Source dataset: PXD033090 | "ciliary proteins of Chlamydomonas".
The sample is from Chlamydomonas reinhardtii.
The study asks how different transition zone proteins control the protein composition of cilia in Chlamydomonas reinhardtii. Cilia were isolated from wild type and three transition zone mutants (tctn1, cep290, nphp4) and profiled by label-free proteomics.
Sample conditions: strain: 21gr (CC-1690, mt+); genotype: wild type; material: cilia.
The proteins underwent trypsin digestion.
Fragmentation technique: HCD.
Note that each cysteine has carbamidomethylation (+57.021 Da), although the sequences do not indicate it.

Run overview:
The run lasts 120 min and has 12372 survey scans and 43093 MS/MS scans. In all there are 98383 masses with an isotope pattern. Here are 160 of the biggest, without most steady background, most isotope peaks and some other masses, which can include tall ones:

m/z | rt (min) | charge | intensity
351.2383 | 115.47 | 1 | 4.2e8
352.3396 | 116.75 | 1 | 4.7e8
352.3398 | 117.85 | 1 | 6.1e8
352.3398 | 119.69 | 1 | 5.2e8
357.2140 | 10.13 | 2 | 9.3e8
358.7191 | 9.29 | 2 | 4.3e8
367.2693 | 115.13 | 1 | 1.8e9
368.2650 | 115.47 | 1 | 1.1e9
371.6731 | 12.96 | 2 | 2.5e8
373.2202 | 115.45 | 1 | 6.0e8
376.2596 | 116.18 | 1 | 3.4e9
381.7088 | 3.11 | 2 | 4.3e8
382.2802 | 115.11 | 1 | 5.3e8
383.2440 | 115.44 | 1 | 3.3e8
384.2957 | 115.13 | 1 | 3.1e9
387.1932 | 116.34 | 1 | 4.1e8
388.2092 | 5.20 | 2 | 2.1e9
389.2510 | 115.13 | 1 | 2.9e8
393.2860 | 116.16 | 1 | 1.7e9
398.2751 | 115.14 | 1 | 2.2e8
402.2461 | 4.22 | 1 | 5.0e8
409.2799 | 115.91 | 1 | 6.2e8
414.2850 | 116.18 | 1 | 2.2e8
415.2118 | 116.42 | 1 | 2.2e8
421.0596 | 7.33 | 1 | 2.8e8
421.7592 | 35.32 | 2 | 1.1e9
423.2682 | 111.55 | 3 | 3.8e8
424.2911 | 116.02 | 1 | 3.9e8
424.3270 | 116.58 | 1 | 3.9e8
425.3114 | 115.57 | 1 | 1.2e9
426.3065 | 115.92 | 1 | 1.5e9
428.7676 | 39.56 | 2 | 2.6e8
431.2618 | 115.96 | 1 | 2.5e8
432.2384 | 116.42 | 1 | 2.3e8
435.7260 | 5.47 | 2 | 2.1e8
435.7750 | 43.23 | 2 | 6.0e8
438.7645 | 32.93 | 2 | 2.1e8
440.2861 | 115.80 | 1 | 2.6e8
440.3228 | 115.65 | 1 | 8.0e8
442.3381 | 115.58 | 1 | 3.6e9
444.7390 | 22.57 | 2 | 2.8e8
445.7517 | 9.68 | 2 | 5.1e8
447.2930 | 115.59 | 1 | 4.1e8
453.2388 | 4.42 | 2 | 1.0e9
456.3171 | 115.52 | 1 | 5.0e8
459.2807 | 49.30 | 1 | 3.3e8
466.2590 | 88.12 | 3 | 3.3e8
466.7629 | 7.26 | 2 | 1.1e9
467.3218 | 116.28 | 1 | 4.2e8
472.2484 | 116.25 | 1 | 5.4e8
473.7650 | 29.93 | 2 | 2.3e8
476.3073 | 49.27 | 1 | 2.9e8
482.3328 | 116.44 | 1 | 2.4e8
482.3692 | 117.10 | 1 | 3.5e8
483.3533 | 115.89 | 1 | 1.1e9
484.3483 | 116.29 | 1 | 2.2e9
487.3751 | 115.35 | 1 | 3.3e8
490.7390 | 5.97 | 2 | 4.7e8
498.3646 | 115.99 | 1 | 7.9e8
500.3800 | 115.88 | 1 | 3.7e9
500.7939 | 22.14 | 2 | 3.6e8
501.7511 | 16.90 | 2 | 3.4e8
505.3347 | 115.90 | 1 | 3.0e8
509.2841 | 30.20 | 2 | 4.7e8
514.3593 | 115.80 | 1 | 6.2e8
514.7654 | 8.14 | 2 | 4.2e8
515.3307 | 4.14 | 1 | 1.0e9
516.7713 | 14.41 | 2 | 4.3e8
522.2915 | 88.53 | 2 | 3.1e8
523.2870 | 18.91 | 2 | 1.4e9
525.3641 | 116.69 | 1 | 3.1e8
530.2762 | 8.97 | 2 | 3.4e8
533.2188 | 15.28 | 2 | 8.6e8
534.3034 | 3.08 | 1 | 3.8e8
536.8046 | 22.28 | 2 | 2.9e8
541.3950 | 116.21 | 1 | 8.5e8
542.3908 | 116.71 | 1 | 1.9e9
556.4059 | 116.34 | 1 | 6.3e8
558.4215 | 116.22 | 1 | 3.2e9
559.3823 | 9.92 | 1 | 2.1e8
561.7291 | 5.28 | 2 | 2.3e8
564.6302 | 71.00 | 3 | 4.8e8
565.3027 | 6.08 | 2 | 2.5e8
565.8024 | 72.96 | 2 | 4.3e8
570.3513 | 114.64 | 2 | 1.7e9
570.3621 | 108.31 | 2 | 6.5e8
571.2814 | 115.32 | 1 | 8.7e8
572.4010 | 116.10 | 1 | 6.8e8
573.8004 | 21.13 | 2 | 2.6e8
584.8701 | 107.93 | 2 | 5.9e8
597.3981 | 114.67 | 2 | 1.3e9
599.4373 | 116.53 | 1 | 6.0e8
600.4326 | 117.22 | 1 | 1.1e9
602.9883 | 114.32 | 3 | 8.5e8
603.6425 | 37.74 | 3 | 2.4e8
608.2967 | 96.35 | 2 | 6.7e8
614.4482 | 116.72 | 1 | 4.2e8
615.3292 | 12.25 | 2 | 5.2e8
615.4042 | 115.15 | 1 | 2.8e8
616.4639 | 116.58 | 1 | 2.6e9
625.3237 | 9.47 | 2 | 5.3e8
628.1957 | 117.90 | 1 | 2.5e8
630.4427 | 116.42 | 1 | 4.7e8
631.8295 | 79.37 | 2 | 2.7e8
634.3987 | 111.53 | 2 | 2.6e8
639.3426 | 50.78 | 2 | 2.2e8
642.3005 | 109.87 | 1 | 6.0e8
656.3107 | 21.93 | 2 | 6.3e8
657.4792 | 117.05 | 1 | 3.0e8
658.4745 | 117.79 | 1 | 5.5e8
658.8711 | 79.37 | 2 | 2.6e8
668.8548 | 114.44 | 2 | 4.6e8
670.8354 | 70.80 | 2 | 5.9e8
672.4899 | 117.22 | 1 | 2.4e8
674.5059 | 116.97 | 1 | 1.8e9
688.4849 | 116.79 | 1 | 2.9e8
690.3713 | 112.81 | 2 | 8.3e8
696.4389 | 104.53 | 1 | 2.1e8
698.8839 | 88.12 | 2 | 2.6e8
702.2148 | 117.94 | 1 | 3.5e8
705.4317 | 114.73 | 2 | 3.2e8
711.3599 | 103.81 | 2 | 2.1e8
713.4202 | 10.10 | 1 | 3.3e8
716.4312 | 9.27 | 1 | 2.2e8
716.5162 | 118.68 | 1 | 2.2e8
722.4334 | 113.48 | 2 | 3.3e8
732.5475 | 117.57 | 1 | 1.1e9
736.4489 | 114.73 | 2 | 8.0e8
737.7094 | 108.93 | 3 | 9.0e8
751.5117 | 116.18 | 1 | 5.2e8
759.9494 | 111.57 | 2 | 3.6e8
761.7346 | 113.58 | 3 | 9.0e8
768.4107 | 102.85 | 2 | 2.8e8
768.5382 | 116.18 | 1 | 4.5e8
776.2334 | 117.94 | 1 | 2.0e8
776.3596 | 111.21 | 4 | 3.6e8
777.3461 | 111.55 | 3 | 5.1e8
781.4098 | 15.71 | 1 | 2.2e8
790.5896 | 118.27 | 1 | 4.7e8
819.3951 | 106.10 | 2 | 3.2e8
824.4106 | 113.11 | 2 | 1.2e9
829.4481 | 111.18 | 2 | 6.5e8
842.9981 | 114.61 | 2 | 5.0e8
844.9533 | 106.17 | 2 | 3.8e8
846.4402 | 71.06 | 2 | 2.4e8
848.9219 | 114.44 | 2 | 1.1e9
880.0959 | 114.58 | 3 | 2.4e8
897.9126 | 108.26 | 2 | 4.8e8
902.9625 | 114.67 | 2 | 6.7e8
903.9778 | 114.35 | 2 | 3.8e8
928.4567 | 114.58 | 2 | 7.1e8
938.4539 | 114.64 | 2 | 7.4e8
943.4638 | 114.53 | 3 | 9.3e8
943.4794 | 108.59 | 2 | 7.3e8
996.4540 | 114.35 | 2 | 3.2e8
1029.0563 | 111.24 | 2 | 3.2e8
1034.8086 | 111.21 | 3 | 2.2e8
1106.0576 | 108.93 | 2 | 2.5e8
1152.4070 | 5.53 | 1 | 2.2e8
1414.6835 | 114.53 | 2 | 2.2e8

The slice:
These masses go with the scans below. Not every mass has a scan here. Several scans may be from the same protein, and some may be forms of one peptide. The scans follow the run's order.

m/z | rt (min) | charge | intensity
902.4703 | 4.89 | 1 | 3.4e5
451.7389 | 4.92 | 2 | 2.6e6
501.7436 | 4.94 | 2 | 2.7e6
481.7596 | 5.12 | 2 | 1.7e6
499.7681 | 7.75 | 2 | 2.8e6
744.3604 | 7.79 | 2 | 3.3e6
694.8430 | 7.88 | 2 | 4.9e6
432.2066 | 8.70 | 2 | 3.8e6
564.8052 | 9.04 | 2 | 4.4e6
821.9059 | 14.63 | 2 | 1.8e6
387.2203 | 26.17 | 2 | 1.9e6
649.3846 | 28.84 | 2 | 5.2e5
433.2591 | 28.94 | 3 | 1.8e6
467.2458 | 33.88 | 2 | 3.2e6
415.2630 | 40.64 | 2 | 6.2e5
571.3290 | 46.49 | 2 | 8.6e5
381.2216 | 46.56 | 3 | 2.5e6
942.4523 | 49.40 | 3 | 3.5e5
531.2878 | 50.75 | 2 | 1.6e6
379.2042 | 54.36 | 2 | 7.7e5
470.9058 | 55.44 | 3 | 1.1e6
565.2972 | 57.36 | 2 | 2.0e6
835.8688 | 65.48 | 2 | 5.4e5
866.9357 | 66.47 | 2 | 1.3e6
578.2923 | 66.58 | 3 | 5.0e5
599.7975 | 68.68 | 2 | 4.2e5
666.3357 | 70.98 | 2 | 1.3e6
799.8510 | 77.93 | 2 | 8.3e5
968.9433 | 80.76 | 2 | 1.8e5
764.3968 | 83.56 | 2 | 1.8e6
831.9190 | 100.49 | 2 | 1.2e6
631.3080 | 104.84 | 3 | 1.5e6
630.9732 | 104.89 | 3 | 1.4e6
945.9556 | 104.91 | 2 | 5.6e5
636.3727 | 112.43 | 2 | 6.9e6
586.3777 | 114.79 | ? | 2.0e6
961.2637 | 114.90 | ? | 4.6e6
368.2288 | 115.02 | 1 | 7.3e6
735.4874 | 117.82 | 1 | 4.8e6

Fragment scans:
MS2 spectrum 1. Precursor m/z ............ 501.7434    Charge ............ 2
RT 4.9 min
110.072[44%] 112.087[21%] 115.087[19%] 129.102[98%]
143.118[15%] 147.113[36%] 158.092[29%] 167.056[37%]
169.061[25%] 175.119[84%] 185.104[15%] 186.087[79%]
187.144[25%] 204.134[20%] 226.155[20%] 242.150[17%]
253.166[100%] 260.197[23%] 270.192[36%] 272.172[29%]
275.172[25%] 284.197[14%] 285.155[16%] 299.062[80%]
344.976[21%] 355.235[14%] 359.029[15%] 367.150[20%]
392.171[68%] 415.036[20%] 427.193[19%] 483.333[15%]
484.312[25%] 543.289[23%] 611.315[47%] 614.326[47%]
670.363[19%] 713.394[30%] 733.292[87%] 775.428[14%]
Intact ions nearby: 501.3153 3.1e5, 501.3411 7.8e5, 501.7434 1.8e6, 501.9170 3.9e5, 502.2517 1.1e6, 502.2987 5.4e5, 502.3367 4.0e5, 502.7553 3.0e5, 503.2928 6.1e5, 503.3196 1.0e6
Candidate: IRPEDCGR (prob. 90%)
Protein: 1,3-beta-glucan synthase (CHLRE_13g574900v5, A0A2K3CZX6)
Peak annotations: 253.17 [b2-NH3], 733.29 [y6], 175.12 [y1], 392.17 [y3], 611.32 [b5], 270.19 [b2], 158.09 [y1-NH3], 112.09 [imm. R-NH3], 367.15 [y6^2+]

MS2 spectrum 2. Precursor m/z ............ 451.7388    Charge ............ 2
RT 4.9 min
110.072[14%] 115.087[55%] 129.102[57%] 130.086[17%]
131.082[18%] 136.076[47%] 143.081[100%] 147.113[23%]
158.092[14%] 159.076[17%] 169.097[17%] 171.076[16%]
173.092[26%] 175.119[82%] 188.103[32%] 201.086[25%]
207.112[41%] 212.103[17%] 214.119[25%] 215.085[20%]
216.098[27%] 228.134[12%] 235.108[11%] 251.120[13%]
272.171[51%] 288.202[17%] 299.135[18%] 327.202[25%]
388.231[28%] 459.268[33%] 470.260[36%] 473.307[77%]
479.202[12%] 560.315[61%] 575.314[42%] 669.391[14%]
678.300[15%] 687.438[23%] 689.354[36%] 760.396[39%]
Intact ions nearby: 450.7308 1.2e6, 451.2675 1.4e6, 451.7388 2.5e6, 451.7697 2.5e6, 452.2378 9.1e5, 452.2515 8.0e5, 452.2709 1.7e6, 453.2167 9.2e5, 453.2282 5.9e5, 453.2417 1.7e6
Candidate: AAAETAAAAR (prob. 99%)
Protein: 1,3-beta-glucan synthase (CHLRE_13g574900v5, A0A2K3CZX6)
Peak annotations: 143.08 [b2], 175.12 [y1], 560.32 [y6], 115.09 [a2], 760.40 [y8], 689.35 [y7], 459.27 [y5], 388.23 [y4], 214.12 [b3], 158.09 [y1-NH3]

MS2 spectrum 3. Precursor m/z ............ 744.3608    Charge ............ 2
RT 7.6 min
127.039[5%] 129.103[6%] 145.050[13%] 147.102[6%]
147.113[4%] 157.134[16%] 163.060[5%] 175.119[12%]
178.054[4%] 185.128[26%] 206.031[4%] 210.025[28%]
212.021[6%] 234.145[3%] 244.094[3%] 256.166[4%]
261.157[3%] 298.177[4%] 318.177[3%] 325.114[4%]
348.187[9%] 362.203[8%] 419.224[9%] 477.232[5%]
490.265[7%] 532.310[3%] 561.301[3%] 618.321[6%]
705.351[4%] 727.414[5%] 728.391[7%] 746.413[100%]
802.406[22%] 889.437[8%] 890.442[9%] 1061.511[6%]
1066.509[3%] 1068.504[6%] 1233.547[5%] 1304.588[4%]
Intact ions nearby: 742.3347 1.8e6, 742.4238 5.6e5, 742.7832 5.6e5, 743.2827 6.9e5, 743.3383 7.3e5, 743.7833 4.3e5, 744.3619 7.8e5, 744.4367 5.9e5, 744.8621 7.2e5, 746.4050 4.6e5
Candidate: IAAGDGNSPSGAAAGGSK (prob. 99%)
Protein: 1,3-beta-glucan synthase (CHLRE_13g574900v5, A0A2K3CZX6)
Peak annotations: 185.13 [b2], 802.41 [y10], 157.13 [a2], 348.19 [y4], 419.22 [y5], 890.44 [y11 isotope], 889.44 [y11], 490.27 [y6], 129.10 [y1-H2O], 618.32 [y8], 147.11 [y1], 256.17 [b3], 705.35 [y9], 244.09 [internal AGD], 561.30 [y7], 234.15 [y2]

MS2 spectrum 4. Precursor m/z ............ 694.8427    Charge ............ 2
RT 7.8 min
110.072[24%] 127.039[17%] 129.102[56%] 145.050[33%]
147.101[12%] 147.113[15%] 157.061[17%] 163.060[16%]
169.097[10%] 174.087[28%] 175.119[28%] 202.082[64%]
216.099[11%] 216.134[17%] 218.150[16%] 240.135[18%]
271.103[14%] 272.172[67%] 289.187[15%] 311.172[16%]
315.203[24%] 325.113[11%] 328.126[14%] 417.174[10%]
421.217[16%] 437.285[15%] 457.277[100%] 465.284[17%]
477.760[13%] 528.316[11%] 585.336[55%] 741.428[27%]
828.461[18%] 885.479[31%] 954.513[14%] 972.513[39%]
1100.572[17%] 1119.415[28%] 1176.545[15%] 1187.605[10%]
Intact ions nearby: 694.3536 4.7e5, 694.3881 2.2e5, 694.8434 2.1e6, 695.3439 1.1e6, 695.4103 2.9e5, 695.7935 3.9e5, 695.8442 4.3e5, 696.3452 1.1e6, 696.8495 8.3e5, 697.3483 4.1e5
Candidate: NSSGASGSGVGAPAAAK (prob. 99%)
Protein: 1,3-beta-glucan synthase (CHLRE_13g574900v5, A0A2K3CZX6)
Peak annotations: 457.28 [y5], 202.08 [b2], 129.10 [y1-H2O], 585.34 [y7], 972.51 [y12], 885.48 [y11], 174.09 [a2], 741.43 [y9], 240.14 [internal APA], 828.46 [y10], 1100.57 [y14], 311.17 [internal APAA], 218.15 [y2], 289.19 [y3], 147.11 [y1], 328.13 [b4-H2O], 271.10 [b3-H2O], 528.32 [y6], 216.10 [internal SGA], 169.10 [internal AP], 1187.61 [y15], 417.17 [b5]

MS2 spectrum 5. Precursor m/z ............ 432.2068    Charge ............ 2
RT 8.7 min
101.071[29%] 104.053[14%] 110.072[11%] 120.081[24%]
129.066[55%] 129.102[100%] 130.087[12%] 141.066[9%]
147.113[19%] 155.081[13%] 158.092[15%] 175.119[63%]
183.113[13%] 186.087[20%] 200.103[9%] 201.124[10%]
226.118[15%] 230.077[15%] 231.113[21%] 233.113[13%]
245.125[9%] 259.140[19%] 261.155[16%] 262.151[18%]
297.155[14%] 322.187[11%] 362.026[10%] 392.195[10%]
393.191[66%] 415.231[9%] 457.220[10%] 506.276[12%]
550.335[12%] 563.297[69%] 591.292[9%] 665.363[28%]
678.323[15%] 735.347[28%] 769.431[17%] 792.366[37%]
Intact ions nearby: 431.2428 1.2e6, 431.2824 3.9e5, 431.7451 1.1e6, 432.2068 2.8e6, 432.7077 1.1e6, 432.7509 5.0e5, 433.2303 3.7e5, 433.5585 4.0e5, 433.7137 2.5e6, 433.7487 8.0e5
Candidate: AGGDGIMSR (prob. 99%)
Protein: 1,3-beta-glucan synthase (CHLRE_13g574900v5, A0A2K3CZX6)
Peak annotations: 563.30 [y5], 393.19 [y3], 175.12 [y1], 129.07 [b2], 792.37 [y8], 101.07 [a2], 735.35 [y7], 186.09 [b3], 262.15 [y2], 158.09 [a3], 230.08 [internal GGD], 678.32 [y6], 104.05 [imm. M], 506.28 [y4], 245.13 [y2-NH3]

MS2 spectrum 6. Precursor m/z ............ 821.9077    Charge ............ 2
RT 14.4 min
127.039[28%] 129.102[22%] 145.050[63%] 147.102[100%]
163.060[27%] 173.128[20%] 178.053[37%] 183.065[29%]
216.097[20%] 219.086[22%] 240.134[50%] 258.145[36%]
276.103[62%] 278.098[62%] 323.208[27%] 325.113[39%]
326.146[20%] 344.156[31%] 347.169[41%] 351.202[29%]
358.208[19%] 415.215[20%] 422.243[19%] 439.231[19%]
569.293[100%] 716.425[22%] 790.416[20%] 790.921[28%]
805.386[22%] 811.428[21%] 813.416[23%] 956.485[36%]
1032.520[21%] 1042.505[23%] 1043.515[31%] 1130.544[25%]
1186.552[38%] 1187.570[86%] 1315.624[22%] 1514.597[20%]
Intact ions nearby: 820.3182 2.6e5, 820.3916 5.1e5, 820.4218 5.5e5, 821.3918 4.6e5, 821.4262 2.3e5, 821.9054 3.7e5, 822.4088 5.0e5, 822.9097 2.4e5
Candidate: LSGAGAGSSGSNKPGPVAE (prob. 90%)
Protein: 1,3-beta-glucan synthase (CHLRE_13g574900v5, A0A2K3CZX6)
Peak annotations: 569.29 [y6], 240.13 [b3-H2O], 1186.55 [y13], 258.15 [b3], 351.20 [internal PGPV], 1042.51 [y11], 811.43 [y8], 173.13 [a2], 216.10 [internal SGA], 415.22 [y4], 439.23 [b6-H2O]

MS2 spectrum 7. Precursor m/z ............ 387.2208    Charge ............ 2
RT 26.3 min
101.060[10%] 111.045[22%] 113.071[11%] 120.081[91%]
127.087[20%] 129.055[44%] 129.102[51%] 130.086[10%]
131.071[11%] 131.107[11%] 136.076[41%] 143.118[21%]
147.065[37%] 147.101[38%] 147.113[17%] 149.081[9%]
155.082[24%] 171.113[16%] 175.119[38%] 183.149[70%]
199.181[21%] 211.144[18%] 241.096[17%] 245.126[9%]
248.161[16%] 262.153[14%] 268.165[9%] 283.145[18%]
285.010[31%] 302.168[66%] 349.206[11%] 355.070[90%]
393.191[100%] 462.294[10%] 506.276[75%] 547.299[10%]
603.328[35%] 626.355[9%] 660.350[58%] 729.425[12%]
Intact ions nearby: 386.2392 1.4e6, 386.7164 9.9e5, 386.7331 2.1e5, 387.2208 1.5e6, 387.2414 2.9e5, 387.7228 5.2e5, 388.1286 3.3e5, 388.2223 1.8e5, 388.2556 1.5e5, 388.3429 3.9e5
Candidate: LGPIMSR (prob. 99%)
Protein: 1,3-beta-glucan synthase (CHLRE_13g574900v5, A0A2K3CZX6)
Peak annotations: 393.19 [y3], 506.28 [y4], 302.17 [y5^2+], 660.35 [y6], 175.12 [y1], 603.33 [y5], 143.12 [a2], 171.11 [b2], 262.15 [y2], 268.17 [b3], 245.13 [y2-NH3]

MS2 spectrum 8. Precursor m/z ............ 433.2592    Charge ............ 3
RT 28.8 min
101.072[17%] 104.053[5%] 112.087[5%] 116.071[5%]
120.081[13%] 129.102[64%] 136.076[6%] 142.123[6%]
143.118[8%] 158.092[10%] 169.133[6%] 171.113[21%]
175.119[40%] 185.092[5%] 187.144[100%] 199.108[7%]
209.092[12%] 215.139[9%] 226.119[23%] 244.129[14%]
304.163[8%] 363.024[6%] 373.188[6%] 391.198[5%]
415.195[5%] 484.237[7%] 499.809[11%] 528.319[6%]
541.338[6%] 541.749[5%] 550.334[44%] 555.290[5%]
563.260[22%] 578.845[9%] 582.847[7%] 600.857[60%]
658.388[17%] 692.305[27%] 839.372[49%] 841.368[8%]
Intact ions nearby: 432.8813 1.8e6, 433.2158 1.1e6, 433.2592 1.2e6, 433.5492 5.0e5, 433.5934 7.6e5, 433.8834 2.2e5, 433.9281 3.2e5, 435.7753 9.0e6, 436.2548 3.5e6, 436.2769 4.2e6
Candidate: PTTALRPTTALR (prob. 90%)
Protein: 1,3-beta-glucan synthase (CHLRE_13g574900v5, A0A2K3CZX6)
Peak annotations: 600.86 [y11^2+], 550.33 [y10^2+], 175.12 [y1], 171.11 [a2], 658.39 [y6], 499.81 [y9^2+], 158.09 [y1-NH3], 199.11 [b2], 112.09 [imm. R-NH3]

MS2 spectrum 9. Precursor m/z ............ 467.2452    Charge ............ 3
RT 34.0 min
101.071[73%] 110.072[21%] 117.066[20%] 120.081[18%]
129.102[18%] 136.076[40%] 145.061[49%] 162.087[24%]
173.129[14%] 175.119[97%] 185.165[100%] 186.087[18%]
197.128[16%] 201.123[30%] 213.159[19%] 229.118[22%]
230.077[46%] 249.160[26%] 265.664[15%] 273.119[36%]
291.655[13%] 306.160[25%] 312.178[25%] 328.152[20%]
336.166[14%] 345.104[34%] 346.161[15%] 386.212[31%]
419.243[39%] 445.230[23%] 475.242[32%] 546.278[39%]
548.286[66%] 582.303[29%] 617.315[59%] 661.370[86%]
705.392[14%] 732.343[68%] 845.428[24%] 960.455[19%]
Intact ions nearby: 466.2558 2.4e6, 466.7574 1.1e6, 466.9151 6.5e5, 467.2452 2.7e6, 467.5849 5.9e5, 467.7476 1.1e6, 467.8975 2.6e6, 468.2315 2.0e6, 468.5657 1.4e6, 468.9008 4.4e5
Candidate: HAHVITSAPFYR isolated at M+1 (prob. 45%); else something else (prob. 55%)
Protein: 1,3-beta-glucan synthase (CHLRE_13g574900v5, A0A2K3CZX6), if the peptide is right
Peak annotations: 175.12 [y1], 136.08 [imm. Y], 582.30 [y4], 445.23 [b4], 110.07 [imm. H], 328.15 [b3-H2O], 120.08 [imm. F], 346.16 [b3], 291.66 [y4^2+]

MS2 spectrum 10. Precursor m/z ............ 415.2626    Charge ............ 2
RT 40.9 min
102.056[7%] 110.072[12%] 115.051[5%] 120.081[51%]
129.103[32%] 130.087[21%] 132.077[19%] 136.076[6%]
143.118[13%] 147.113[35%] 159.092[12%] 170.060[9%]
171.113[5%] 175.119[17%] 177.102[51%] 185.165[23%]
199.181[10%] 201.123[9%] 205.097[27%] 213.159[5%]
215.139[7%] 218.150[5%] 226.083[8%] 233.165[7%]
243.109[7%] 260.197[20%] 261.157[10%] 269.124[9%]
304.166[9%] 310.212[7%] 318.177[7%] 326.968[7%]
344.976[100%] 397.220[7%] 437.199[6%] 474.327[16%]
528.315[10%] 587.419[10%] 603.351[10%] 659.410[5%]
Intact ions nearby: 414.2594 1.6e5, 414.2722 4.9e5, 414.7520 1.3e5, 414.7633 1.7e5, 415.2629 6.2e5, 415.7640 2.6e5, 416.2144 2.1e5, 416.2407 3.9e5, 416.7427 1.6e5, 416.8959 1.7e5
Candidate: NQLTLLK (prob. 98%)
Protein: 1,3-beta-glucan synthase (CHLRE_13g574900v5, A0A2K3CZX6)
Peak annotations: 147.11 [y1], 129.10 [y1-H2O], 130.09 [y1-NH3], 260.20 [y2], 474.33 [y4], 226.08 [b2-NH3], 243.11 [b2]

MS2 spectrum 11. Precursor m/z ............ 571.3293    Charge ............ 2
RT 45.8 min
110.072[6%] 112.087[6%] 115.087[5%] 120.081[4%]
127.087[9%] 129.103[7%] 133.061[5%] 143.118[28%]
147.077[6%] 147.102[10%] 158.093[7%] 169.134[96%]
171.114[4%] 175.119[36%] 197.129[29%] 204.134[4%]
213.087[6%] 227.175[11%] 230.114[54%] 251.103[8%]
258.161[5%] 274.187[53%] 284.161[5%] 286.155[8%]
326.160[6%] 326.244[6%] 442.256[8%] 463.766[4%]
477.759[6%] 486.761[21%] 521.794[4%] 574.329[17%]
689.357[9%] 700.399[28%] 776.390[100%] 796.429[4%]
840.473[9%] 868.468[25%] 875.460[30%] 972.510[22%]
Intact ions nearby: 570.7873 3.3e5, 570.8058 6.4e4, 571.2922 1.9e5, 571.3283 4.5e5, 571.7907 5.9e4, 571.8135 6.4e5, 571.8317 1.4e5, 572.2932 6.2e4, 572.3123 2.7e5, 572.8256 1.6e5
Candidate: VWRPTVEVR (prob. 99%)
Protein: NACHT domain-containing protein (CHLRE_17g723450v5, A0A2K3CQG1)
Peak annotations: 274.19 [y2], 175.12 [y1], 700.40 [y6], 868.47 [b7], 840.47 [a7], 286.16 [b2], 442.26 [b3], 158.09 [y1-NH3], 112.09 [imm. R-NH3], 258.16 [a2], 521.79 [y8^2+]
Likely also present: GIPVSDNATLR, charge 2, m/z 571.81; its peaks: 171.11 [b2], 574.33 [y5], 689.36 [y6], 776.39 [y7], 875.46 [y8], 972.51 [y9]

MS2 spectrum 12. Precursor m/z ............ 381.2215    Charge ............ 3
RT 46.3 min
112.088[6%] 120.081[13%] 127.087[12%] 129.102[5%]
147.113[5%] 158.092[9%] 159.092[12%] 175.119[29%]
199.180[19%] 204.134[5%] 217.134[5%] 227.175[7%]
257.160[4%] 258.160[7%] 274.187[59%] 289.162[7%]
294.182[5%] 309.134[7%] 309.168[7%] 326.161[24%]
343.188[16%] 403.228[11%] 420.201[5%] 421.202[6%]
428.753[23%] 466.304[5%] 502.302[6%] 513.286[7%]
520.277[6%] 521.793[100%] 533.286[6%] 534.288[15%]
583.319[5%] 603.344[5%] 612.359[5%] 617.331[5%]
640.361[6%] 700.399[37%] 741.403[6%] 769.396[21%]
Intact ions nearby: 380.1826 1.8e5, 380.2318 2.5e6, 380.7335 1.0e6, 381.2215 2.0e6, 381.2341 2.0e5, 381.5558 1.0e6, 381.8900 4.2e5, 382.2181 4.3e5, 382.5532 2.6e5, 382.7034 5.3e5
The same neutral mass as scan 11, at another charge and at about the same time. Recurring here: that scan's y1, y2, y6 and y8^2+.
Candidate: VWRPTVEVR (prob. 99%)
Protein: NACHT domain-containing protein (CHLRE_17g723450v5, A0A2K3CQG1)
Peak annotations: 521.79 [y8^2+], 274.19 [y2], 700.40 [y6], 175.12 [y1], 428.75 [y7^2+], 343.19 [internal WR], 159.09 [imm. W], 403.23 [y3], 158.09 [y1-NH3], 258.16 [a2], 112.09 [imm. R-NH3], 502.30 [y4], 640.36 [b5], 612.36 [a5], 603.34 [y5], 257.16 [y2-NH3]

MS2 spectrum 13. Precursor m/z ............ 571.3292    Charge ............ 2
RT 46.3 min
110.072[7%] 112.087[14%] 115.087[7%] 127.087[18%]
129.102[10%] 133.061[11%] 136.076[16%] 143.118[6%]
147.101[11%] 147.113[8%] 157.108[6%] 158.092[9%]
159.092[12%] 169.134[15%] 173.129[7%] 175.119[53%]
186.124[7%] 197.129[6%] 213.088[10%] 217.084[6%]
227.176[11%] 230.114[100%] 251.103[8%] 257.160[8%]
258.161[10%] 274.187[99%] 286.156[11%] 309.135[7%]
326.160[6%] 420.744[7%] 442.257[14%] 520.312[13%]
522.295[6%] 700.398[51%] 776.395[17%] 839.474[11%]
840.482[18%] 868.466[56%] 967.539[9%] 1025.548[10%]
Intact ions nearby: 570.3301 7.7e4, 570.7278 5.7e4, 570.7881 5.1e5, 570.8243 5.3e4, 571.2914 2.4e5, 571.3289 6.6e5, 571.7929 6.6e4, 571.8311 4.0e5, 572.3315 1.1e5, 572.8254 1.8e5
The same precursor as scan 11. Recurring here: that scan's b2, b3, b7, y1, y2 and y6.
Candidate: VWRPTVEVR (prob. 95%)
Protein: NACHT domain-containing protein (CHLRE_17g723450v5, A0A2K3CQG1)
Peak annotations: 274.19 [y2], 868.47 [b7], 175.12 [y1], 700.40 [y6], 442.26 [b3], 112.09 [imm. R-NH3], 159.09 [imm. W], 839.47 [y7-NH3], 286.16 [b2], 1025.55 [y8-NH3], 258.16 [a2], 158.09 [y1-NH3], 967.54 [b8], 257.16 [y2-NH3], 157.11 [y1-H2O]

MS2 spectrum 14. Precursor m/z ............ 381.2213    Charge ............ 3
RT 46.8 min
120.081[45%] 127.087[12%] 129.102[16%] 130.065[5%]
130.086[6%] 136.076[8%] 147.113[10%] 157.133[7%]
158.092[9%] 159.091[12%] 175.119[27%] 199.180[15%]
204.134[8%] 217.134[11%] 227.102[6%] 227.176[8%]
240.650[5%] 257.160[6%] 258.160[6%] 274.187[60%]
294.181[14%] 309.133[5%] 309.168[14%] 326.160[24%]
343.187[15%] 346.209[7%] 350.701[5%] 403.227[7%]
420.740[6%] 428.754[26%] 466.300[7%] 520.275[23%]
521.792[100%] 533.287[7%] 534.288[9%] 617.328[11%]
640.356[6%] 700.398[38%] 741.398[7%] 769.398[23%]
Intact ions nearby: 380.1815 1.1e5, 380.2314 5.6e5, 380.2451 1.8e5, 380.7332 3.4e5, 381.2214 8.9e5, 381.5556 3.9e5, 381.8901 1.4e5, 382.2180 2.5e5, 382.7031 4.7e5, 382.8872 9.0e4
Same precursor as scan 12. The peaks in common include that scan's b5, y1, y2, y3, y6, y7^2+ and y8^2+.
Candidate: VWRPTVEVR (prob. 99%)
Protein: NACHT domain-containing protein (CHLRE_17g723450v5, A0A2K3CQG1)
Peak annotations: 521.79 [y8^2+], 274.19 [y2], 700.40 [y6], 175.12 [y1], 428.75 [y7^2+], 343.19 [internal WR], 159.09 [imm. W], 158.09 [y1-NH3], 403.23 [y3], 258.16 [a2], 640.36 [b5], 257.16 [y2-NH3], 350.70 [y6^2+]

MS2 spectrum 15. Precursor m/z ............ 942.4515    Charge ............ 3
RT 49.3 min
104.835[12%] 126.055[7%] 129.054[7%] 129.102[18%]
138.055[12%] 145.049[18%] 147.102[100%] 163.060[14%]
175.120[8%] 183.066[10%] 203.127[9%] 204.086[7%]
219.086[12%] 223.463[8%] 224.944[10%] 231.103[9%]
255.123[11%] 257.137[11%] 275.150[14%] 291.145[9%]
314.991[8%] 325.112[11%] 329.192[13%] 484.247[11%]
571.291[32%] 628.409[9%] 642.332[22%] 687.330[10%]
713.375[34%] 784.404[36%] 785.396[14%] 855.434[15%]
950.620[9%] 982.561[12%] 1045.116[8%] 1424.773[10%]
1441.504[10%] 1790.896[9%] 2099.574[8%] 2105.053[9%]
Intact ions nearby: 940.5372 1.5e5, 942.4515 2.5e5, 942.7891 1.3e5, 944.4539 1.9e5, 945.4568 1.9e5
Candidate: KVVNTQQALDQAGANDDDSAAAAGGQGPR (prob. 90%)
Protein: 1,3-beta-glucan synthase (CHLRE_13g574900v5, A0A2K3CZX6)
Peak annotations: 784.40 [y9], 713.38 [y8], 571.29 [y6], 642.33 [y7], 855.43 [y10], 329.19 [y3], 982.56 [b9], 1424.77 [b14], 175.12 [y1]

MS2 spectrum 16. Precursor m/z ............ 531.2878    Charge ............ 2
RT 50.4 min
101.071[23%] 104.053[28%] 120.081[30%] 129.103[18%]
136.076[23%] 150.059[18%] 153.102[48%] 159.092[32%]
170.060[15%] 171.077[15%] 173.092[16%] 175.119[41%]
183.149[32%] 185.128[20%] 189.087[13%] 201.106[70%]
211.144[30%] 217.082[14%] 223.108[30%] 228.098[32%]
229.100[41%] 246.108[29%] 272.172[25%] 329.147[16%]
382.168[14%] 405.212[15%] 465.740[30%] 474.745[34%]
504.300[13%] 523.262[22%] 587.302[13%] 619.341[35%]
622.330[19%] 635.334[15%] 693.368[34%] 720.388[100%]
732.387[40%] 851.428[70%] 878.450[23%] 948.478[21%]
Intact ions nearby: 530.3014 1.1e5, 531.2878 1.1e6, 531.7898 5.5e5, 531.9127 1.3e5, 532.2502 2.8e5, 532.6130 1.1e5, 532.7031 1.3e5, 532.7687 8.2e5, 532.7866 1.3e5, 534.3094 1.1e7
Candidate: LPMTTITER (prob. 99%)
Protein: 1,3-beta-glucan synthase (CHLRE_13g574900v5, A0A2K3CZX6)
Peak annotations: 720.39 [y6], 851.43 [y7], 175.12 [y1], 619.34 [y5], 474.75 [y8^2+], 183.15 [a2], 211.14 [b2], 465.74 [y8-H2O^2+], 104.05 [imm. M], 948.48 [y8], 405.21 [y3]

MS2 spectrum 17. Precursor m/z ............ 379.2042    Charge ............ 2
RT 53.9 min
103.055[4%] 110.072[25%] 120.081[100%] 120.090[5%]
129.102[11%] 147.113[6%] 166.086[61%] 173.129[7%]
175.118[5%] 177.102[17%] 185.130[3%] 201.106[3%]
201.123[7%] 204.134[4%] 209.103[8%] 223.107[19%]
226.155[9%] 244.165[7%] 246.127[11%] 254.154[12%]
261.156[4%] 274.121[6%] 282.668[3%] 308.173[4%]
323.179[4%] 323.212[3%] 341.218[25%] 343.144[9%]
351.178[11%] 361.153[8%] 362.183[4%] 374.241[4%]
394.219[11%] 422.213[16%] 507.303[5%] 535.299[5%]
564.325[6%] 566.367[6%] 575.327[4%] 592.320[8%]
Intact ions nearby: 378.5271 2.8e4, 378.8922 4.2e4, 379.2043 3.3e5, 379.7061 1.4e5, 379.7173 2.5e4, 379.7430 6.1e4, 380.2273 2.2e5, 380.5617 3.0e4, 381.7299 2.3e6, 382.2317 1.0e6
Candidate: GGVHALGF (prob. 95%)
Protein: NACHT domain-containing protein (CHLRE_17g723450v5, A0A2K3CQG1)
Peak annotations: 120.08 [imm. F], 166.09 [y1], 110.07 [imm. H], 223.11 [y2], 422.21 [b5], 394.22 [a5], 351.18 [b4], 209.10 [internal HA], 592.32 [b7], 564.33 [a7], 507.30 [a6], 535.30 [b6], 308.17 [internal VHA], 185.13 [internal AL]

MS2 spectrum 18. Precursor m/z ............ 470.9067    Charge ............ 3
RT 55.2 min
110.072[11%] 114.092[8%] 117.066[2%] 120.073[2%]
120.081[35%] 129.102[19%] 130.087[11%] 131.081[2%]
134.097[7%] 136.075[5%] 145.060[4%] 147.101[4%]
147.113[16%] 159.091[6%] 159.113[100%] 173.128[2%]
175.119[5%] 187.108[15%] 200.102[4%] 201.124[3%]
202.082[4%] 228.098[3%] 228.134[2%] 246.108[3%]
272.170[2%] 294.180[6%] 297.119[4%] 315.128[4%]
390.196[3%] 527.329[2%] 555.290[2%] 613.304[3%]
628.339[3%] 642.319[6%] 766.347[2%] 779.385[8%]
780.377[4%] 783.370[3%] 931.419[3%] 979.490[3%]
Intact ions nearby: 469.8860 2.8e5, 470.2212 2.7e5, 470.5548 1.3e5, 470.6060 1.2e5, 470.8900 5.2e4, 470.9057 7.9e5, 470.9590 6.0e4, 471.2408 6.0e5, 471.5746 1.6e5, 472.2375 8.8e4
Candidate: SVSGTSLHSNFFK (prob. 99%)
Protein: 1,3-beta-glucan synthase (CHLRE_13g574900v5, A0A2K3CZX6)
Peak annotations: 159.11 [a2], 120.08 [imm. F], 129.10 [y1-H2O], 147.11 [y1], 187.11 [b2], 130.09 [y1-NH3], 110.07 [imm. H], 779.39 [y6], 642.32 [y5], 294.18 [y2], 202.08 [internal SN], 145.06 [internal SG], 201.12 [internal SL], 246.11 [internal SGT], 390.20 [y6^2+], 979.49 [y8], 228.10 [internal SGT-H2O], 173.13 [internal SL-CO], 555.29 [y4], 117.07 [internal SG-CO]

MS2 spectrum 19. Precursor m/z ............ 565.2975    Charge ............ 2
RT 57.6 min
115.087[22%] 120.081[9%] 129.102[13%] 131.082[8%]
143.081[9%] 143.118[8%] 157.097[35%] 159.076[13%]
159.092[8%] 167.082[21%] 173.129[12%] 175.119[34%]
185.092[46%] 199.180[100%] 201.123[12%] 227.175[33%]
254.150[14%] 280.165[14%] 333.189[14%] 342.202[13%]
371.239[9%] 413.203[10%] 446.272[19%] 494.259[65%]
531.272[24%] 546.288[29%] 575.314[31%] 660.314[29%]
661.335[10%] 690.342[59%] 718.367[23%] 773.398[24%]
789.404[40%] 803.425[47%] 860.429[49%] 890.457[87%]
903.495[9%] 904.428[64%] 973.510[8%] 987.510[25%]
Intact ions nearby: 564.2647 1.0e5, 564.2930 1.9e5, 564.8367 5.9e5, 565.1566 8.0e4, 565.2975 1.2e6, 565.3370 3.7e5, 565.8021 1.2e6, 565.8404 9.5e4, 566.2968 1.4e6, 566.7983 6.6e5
Candidate: AAPSLDELSAR (prob. 99%)
Protein: NACHT domain-containing protein (CHLRE_17g723450v5, A0A2K3CQG1)
Peak annotations: 890.46 [y8], 494.26 [y9^2+], 690.34 [y6], 803.43 [y7], 175.12 [y1], 575.31 [y5], 987.51 [y9], 115.09 [a2], 446.27 [y4], 333.19 [y3], 413.20 [internal PSLD], 143.08 [b2]
Likely also present: GTLSLECPVR, charge 2, m/z 566.30; its peaks: 159.08 [b2], 371.24 [y3], 531.27 [y4], 660.31 [y5], 773.40 [y6], 860.43 [y7], 973.51 [y8]

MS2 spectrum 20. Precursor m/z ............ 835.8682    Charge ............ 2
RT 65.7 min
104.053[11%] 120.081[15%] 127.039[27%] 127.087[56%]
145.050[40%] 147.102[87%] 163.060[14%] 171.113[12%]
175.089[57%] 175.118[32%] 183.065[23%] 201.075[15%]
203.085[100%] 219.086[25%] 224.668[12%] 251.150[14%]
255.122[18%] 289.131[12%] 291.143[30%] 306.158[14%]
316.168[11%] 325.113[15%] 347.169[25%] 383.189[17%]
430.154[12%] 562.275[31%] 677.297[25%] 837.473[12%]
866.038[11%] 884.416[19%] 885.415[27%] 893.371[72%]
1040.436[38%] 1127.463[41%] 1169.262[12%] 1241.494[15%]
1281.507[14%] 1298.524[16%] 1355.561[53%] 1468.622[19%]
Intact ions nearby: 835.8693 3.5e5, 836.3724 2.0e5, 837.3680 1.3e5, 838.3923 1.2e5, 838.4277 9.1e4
Candidate: AMLGGNSFSEDQQMR (prob. 99%)
Protein: 1,3-beta-glucan synthase (CHLRE_13g574900v5, A0A2K3CZX6)
Peak annotations: 203.09 [b2], 893.37 [y7], 175.09 [a2], 1355.56 [y12], 1127.46 [y9], 1040.44 [y8], 175.12 [y1], 562.28 [y4], 677.30 [y5], 1468.62 [y13], 1298.52 [y11], 1241.49 [y10], 120.08 [imm. F], 1281.51 [y11-NH3], 306.16 [y2], 289.13 [y2-NH3], 171.11 [internal LG], 316.17 [b3], 104.05 [imm. M]

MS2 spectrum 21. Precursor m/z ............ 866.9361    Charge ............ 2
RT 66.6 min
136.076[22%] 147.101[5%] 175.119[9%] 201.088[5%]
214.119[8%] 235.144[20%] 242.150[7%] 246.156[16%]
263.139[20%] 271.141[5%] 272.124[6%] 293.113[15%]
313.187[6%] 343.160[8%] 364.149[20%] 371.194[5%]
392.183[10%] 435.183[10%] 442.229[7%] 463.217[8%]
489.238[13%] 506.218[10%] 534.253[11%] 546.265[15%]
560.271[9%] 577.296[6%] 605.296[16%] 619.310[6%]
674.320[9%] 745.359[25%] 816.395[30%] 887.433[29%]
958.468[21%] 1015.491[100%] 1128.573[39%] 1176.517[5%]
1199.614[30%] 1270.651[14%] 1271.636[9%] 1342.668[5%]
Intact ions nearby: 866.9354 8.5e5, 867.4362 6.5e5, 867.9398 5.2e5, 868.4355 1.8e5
Candidate: VYEAAALGAAAAQGGGEAR (prob. 99%)
Protein: NACHT domain-containing protein (CHLRE_17g723450v5, A0A2K3CQG1)
Peak annotations: 1015.49 [y12], 1128.57 [y13], 1199.61 [y14], 816.40 [y9], 887.43 [y10], 745.36 [y8], 136.08 [imm. Y], 958.47 [y11], 364.15 [internal YEA], 235.14 [a2], 263.14 [b2], 246.16 [y2], 605.30 [b6], 546.27 [y6], 293.11 [internal YE], 1270.65 [y15], 489.24 [y5], 534.25 [b5], 392.18 [b3], 175.12 [y1], 674.32 [y7], 463.22 [b4], 343.16 [internal EAAA], 214.12 [internal AAA], 242.15 [internal ALG], 577.30 [a6], 313.19 [internal AALG], 272.12 [internal EAA], 271.14 [internal AAQ], 201.09 [internal EA]

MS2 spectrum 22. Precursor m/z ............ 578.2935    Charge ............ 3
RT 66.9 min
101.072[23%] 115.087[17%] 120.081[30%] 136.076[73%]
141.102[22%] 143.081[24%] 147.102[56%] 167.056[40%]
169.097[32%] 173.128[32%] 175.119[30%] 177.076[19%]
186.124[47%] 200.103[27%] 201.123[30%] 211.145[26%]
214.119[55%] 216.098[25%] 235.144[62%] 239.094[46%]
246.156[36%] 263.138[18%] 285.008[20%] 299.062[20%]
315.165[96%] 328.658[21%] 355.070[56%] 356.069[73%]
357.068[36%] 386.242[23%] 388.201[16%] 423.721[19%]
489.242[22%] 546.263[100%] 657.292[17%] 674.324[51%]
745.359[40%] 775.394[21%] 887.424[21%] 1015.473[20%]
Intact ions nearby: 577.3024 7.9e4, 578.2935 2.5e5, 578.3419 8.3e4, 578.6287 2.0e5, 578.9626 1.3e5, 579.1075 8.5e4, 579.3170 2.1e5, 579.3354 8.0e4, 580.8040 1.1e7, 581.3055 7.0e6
The same neutral mass as scan 21, at another charge and at about the same time. Shared peaks include that scan's y1, y2, y5, y6, y7, y8, y10 and y12.
Candidate: VYEAAALGAAAAQGGGEAR (prob. 99%)
Protein: NACHT domain-containing protein (CHLRE_17g723450v5, A0A2K3CQG1)
Peak annotations: 546.26 [y6], 136.08 [imm. Y], 235.14 [a2], 214.12 [internal AAA], 674.32 [y7], 745.36 [y8], 246.16 [y2], 175.12 [y1], 200.10 [internal GAA], 101.07 [imm. Q], 489.24 [y5], 887.42 [y10], 775.39 [b8], 328.66 [y7-H2O^2+], 1015.47 [y12], 263.14 [b2], 657.29 [y7-NH3]

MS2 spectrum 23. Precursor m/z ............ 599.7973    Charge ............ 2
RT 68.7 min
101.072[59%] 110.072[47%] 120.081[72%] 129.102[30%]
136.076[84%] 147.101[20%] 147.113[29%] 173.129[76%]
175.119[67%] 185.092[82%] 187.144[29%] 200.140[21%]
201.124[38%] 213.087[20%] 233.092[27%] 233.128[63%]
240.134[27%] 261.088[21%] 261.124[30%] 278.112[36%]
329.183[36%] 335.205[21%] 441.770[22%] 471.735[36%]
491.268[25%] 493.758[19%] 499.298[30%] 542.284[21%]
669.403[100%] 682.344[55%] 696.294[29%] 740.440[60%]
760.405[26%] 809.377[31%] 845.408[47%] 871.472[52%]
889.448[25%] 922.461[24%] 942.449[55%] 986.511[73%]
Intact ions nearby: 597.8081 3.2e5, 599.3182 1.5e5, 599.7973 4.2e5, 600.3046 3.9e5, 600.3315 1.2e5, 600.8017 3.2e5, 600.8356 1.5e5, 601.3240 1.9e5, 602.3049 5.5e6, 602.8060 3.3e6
Candidate: DPPENFPNIR (prob. 99%)
Protein: 1,3-beta-glucan synthase (CHLRE_13g574900v5, A0A2K3CZX6)
Peak annotations: 185.09 [a2], 986.51 [y8], 120.08 [imm. F], 175.12 [y1], 499.30 [y4], 760.41 [y6], 889.45 [y7], 542.28 [y9^2+], 213.09 [b2], 493.76 [y8^2+]

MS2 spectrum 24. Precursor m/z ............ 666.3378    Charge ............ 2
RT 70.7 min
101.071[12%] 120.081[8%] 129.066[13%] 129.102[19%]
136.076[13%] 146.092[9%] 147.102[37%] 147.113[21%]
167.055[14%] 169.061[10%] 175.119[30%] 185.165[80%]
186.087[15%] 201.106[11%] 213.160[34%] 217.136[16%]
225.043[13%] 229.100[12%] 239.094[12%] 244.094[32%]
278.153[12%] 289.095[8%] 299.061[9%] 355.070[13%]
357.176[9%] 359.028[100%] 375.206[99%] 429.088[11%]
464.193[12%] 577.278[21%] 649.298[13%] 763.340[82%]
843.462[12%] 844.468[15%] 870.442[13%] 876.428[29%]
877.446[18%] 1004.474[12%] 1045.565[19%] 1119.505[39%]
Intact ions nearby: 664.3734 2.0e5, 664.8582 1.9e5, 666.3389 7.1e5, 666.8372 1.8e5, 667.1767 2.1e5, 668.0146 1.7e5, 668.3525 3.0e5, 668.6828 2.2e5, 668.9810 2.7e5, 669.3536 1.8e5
Candidate: LVDQLGEICER (prob. 99%)
Protein: 1,3-beta-glucan synthase (CHLRE_13g574900v5, A0A2K3CZX6)
Peak annotations: 763.34 [y6], 185.17 [a2], 1119.51 [y9], 213.16 [b2], 175.12 [y1], 876.43 [y7], 577.28 [y4], 1004.47 [y8], 101.07 [imm. Q], 464.19 [y3], 357.18 [internal DQL]

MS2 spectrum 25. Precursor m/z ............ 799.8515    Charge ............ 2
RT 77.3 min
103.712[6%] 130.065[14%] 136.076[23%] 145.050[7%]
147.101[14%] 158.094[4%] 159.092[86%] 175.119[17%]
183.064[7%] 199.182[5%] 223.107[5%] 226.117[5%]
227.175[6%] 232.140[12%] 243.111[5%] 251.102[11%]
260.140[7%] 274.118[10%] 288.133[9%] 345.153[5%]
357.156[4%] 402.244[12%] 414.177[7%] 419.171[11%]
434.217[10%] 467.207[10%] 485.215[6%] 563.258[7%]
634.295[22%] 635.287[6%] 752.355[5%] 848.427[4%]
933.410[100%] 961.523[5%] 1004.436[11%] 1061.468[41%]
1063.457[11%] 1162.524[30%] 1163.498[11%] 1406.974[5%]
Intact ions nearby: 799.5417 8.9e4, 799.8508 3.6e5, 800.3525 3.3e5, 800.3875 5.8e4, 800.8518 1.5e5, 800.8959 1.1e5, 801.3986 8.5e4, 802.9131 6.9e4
Candidate: YSWTGAPSDAEAMGR (prob. 99%)
Protein: 1,3-beta-glucan synthase (CHLRE_13g574900v5, A0A2K3CZX6)
Peak annotations: 933.41 [y9], 159.09 [imm. W], 1061.47 [y11], 1162.52 [y12], 136.08 [imm. Y], 634.30 [y6], 175.12 [y1], 232.14 [y2], 251.10 [b2], 419.17 [b3-H2O], 1004.44 [y10], 467.21 [y9^2+], 434.22 [y4], 274.12 [internal SW], 288.13 [internal WT], 260.14 [internal WT-CO], 563.26 [y5], 345.15 [internal WTG], 226.12 [internal GAP], 223.11 [a2], 158.09 [y1-NH3]

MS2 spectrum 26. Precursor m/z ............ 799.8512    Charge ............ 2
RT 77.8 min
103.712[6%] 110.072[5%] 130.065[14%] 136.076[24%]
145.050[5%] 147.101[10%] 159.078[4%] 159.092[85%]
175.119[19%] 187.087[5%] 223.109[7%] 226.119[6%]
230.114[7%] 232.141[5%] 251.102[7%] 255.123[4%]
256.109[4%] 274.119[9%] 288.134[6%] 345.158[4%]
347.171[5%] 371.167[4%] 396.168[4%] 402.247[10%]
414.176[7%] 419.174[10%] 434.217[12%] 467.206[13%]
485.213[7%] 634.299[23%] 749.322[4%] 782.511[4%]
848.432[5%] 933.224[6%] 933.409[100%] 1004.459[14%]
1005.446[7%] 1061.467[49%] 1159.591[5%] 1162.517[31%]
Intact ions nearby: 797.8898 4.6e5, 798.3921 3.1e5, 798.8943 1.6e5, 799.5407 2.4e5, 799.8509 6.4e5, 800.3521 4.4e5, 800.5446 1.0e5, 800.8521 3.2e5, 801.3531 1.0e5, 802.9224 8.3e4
The same precursor as scan 25. Shared peaks include scan 25's y1, y2, y4, y6, y9, y9^2+, y11 and y12.
Candidate: YSWTGAPSDAEAMGR (prob. 99%)
Protein: 1,3-beta-glucan synthase (CHLRE_13g574900v5, A0A2K3CZX6)
Peak annotations: 933.41 [y9], 159.09 [imm. W], 1061.47 [y11], 1162.52 [y12], 136.08 [imm. Y], 634.30 [y6], 175.12 [y1], 467.21 [y9^2+], 434.22 [y4], 419.17 [b3-H2O], 274.12 [internal SW], 230.11 [internal TGA], 251.10 [b2], 223.11 [a2], 288.13 [internal WT], 226.12 [internal GAP], 232.14 [y2], 159.08 [internal TG], 749.32 [y7], 345.16 [internal WTG], 256.11 [internal SW-H2O]

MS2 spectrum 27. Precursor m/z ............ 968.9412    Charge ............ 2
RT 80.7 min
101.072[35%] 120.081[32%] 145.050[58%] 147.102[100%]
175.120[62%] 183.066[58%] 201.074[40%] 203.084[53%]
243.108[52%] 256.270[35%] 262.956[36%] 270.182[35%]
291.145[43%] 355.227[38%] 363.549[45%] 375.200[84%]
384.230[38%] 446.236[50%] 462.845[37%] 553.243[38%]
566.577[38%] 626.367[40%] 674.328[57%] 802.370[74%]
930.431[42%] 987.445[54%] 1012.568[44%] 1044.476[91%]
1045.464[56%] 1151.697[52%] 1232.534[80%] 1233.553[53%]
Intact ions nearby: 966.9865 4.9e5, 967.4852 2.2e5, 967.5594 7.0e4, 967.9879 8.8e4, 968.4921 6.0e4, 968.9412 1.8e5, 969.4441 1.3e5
Candidate: MALQNFGMGGGAGAGGNAGGGGK (prob. 90%)
Protein: 1,3-beta-glucan synthase (CHLRE_13g574900v5, A0A2K3CZX6)
Peak annotations: 1044.48 [y15], 375.20 [y5], 1232.53 [y17], 802.37 [y11], 674.33 [y9], 987.45 [y14], 203.08 [b2], 243.11 [internal GNA], 446.24 [y6], 930.43 [y13], 101.07 [imm. Q], 120.08 [imm. F]

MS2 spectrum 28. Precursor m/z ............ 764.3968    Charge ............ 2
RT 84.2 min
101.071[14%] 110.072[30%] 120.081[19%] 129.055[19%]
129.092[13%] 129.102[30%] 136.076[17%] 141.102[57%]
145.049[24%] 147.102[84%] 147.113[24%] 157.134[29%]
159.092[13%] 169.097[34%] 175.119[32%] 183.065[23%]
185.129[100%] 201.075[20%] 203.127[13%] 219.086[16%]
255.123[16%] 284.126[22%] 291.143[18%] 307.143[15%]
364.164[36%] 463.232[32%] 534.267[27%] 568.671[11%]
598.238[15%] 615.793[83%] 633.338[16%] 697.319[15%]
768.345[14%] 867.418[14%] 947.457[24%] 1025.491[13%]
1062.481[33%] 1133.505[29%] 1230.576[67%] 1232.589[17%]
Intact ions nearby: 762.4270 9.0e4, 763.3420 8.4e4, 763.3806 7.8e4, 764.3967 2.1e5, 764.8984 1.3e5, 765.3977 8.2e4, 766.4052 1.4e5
Candidate: LAIPADGEQVAVGCK (prob. 99%)
Protein: NACHT domain-containing protein (CHLRE_17g723450v5, A0A2K3CQG1)
Peak annotations: 185.13 [b2], 615.79 [y12^2+], 1230.58 [y12], 141.10 [internal PA-CO], 364.16 [y3], 169.10 [internal PA], 1062.48 [y10], 463.23 [y4], 129.10 [y1-H2O], 157.13 [a2], 534.27 [y5], 947.46 [y9], 147.11 [y1], 284.13 [internal PAD], 633.34 [y6], 307.14 [y2], 101.07 [imm. Q]

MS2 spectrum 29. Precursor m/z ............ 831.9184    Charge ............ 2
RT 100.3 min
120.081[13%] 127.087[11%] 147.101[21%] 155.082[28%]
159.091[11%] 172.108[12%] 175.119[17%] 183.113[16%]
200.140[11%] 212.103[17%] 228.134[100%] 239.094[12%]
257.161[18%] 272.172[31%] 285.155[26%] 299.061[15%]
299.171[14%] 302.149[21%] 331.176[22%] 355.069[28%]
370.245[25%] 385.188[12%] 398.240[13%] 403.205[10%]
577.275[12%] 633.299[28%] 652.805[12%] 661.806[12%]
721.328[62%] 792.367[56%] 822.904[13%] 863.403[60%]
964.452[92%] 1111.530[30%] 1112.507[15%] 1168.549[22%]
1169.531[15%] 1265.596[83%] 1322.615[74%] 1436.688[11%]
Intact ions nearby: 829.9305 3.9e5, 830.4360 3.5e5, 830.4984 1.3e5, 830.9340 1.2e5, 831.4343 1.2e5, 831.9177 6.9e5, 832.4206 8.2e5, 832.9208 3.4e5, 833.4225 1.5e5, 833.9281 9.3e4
Candidate: AGVLGPGFTAAGSSSMPR (prob. 99%)
Protein: 1,3-beta-glucan synthase (CHLRE_13g574900v5, A0A2K3CZX6)
Peak annotations: 228.13 [b3], 964.45 [y10], 1265.60 [y13], 1322.62 [y14], 721.33 [y7], 863.40 [y9], 792.37 [y8], 272.17 [y2], 155.08 [internal GP], 633.30 [y13^2+], 370.25 [a5], 1168.55 [y12], 302.15 [internal PGF], 212.10 [internal GPG], 175.12 [y1], 822.90 [p-H2O^2+], 398.24 [b5], 120.08 [imm. F], 661.81 [y14^2+], 652.81 [y14-H2O^2+], 577.28 [y5], 200.14 [a3], 127.09 [internal GP-CO]

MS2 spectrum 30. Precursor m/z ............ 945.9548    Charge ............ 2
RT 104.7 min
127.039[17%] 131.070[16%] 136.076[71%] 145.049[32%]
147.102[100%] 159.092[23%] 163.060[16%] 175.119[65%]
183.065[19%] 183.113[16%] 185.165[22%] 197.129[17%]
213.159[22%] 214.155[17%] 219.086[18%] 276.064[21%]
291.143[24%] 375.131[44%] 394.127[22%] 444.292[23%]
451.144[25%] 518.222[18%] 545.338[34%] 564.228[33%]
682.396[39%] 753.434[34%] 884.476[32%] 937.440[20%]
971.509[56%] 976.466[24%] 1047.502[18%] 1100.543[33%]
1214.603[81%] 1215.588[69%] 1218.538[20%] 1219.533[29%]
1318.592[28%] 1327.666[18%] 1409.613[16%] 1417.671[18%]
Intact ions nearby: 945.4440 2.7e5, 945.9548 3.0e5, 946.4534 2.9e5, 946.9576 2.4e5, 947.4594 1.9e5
Candidate: LGYDDINESMAHTGIVR (prob. 99%)
Protein: 1,3-beta-glucan synthase (CHLRE_13g574900v5, A0A2K3CZX6)
Peak annotations: 1214.60 [y11], 136.08 [imm. Y], 175.12 [y1], 971.51 [y9], 682.40 [y6], 753.43 [y7], 545.34 [y5], 1100.54 [y10], 564.23 [b5], 884.48 [y8], 451.14 [internal GYDD], 444.29 [y4], 213.16 [internal IV], 185.17 [internal IV-CO], 937.44 [p-NH3^2+], 1327.67 [y12]

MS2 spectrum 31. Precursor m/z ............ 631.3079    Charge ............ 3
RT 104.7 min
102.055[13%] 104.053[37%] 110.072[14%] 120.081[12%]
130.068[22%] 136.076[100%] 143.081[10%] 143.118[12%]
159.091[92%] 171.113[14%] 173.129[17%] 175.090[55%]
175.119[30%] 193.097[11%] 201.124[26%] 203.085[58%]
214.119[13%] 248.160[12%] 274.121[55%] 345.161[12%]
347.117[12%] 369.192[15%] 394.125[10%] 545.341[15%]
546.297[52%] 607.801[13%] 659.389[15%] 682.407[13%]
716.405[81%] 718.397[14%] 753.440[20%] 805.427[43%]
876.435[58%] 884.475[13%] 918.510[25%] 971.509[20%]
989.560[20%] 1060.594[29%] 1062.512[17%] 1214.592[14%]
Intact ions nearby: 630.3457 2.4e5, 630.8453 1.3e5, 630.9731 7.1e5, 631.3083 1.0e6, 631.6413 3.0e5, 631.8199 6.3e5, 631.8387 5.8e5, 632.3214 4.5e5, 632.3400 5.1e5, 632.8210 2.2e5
Candidate: LGYDDINESMAHTGIVR isolated at M+1 (prob. 99%)
Protein: 1,3-beta-glucan synthase (CHLRE_13g574900v5, A0A2K3CZX6)
Peak annotations: 136.08 [imm. Y], 104.05 [imm. M], 175.12 [y1], 971.51 [y9], 753.44 [y7], 545.34 [y5], 1214.59 [y11], 110.07 [imm. H], 171.11 [b2], 884.48 [y8], 682.41 [y6], 102.06 [imm. E], 607.80 [y11^2+], 143.12 [a2], 394.13 [internal YDD]

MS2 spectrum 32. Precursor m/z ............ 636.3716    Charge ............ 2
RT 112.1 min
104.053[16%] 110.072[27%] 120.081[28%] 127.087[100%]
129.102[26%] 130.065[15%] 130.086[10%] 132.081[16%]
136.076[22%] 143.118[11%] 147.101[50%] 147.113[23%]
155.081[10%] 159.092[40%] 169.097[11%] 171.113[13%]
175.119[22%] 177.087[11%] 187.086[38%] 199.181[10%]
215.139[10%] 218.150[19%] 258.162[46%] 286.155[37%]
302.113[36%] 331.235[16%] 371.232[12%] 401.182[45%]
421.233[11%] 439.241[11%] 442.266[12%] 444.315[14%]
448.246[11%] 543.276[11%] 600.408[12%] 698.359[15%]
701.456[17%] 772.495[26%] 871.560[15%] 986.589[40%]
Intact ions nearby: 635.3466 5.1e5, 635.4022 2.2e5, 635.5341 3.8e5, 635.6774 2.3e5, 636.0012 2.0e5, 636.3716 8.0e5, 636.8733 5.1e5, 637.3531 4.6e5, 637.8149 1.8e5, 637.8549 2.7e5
Candidate: VWDVATGVLIAK (prob. 99%)
Protein: NACHT domain-containing protein (CHLRE_17g723450v5, A0A2K3CQG1)
Peak annotations: 258.16 [a2], 401.18 [b3], 986.59 [y10], 159.09 [imm. W], 286.16 [b2], 772.50 [y8], 129.10 [y1-H2O], 147.11 [y1], 218.15 [y2], 701.46 [y7], 331.24 [y3], 871.56 [y9], 444.32 [y4], 600.41 [y6], 371.23 [internal TGVL], 130.09 [y1-NH3]

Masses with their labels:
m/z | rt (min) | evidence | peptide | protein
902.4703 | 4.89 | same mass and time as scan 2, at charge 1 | AAAETAAAAR | 1,3-beta-glucan synthase (A0A2K3CZX6)
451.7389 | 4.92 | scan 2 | AAAETAAAAR | 1,3-beta-glucan synthase (A0A2K3CZX6)
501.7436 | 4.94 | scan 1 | IRPEDCGR | 1,3-beta-glucan synthase (A0A2K3CZX6)
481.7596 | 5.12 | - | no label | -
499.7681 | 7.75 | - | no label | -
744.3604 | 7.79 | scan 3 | IAAGDGNSPSGAAAGGSK | 1,3-beta-glucan synthase (A0A2K3CZX6)
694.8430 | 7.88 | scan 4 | NSSGASGSGVGAPAAAK | 1,3-beta-glucan synthase (A0A2K3CZX6)
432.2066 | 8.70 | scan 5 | AGGDGIMSR | 1,3-beta-glucan synthase (A0A2K3CZX6)
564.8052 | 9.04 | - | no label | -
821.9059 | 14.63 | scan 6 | LSGAGAGSSGSNKPGPVAE | 1,3-beta-glucan synthase (A0A2K3CZX6)
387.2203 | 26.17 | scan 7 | LGPIMSR | 1,3-beta-glucan synthase (A0A2K3CZX6)
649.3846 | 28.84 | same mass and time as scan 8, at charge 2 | PTTALRPTTALR | 1,3-beta-glucan synthase (A0A2K3CZX6)
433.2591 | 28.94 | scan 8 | PTTALRPTTALR | 1,3-beta-glucan synthase (A0A2K3CZX6)
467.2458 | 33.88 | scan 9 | HAHVITSAPFYR isolated at M+1 (only a guess) | 1,3-beta-glucan synthase (A0A2K3CZX6), if the peptide is right
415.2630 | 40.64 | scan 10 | NQLTLLK | 1,3-beta-glucan synthase (A0A2K3CZX6)
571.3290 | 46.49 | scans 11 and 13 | VWRPTVEVR | NACHT domain-containing protein (A0A2K3CQG1)
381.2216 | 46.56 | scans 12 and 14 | VWRPTVEVR | NACHT domain-containing protein (A0A2K3CQG1)
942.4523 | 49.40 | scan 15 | KVVNTQQALDQAGANDDDSAAAAGGQGPR | 1,3-beta-glucan synthase (A0A2K3CZX6)
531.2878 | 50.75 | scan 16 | LPMTTITER | 1,3-beta-glucan synthase (A0A2K3CZX6)
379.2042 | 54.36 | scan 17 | GGVHALGF | NACHT domain-containing protein (A0A2K3CQG1)
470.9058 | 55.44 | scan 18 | SVSGTSLHSNFFK | 1,3-beta-glucan synthase (A0A2K3CZX6)
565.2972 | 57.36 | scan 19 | AAPSLDELSAR | NACHT domain-containing protein (A0A2K3CQG1)
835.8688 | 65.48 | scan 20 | AMLGGNSFSEDQQMR | 1,3-beta-glucan synthase (A0A2K3CZX6)
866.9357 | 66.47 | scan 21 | VYEAAALGAAAAQGGGEAR | NACHT domain-containing protein (A0A2K3CQG1)
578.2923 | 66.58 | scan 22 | VYEAAALGAAAAQGGGEAR | NACHT domain-containing protein (A0A2K3CQG1)
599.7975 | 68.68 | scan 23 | DPPENFPNIR | 1,3-beta-glucan synthase (A0A2K3CZX6)
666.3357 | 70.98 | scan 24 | LVDQLGEICER | 1,3-beta-glucan synthase (A0A2K3CZX6)
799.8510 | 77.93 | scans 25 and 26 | YSWTGAPSDAEAMGR | 1,3-beta-glucan synthase (A0A2K3CZX6)
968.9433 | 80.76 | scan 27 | MALQNFGMGGGAGAGGNAGGGGK | 1,3-beta-glucan synthase (A0A2K3CZX6)
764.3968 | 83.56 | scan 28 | LAIPADGEQVAVGCK | NACHT domain-containing protein (A0A2K3CQG1)
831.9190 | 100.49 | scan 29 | AGVLGPGFTAAGSSSMPR | 1,3-beta-glucan synthase (A0A2K3CZX6)
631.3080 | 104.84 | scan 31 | LGYDDINESMAHTGIVR isolated at M+1 | 1,3-beta-glucan synthase (A0A2K3CZX6)
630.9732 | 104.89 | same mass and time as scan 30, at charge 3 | LGYDDINESMAHTGIVR | 1,3-beta-glucan synthase (A0A2K3CZX6)
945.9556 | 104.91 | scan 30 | LGYDDINESMAHTGIVR | 1,3-beta-glucan synthase (A0A2K3CZX6)
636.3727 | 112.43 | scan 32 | VWDVATGVLIAK | NACHT domain-containing protein (A0A2K3CQG1)
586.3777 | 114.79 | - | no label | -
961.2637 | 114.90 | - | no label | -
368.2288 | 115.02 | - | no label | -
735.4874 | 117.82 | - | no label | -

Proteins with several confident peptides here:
- Scans 1, 2, 3, 4, 5, 6, 7, 8, 10, 15, 16, 18, 20, 23, 24, 25, 26, 27, 29, 30 and 31: 19 peptides of 1,3-beta-glucan synthase (CHLRE_13g574900v5, A0A2K3CZX6). These scans cover residues 30-44, 427-436, 464-478, 534-550, 963-969, 1007-1035, 1061-1083, 1116-1124, 1348-1365, 1436-1450, 1457-1466, 1596-1612, 1686-1704, 2016-2028, 2053-2070, 2120-2128, 2254-2265 and 2467-2477 of its 3592 residues. Scan 9 may belong here too.
- Scans 11, 12, 13, 14, 17, 19, 21, 22, 28 and 32: 6 peptides of NACHT domain-containing protein (CHLRE_17g723450v5, A0A2K3CQG1). These scans cover residues 1384-1398, 1404-1415, 1598-1605, 1654-1664, 1707-1725 and 1779-1787 of its 1807 residues.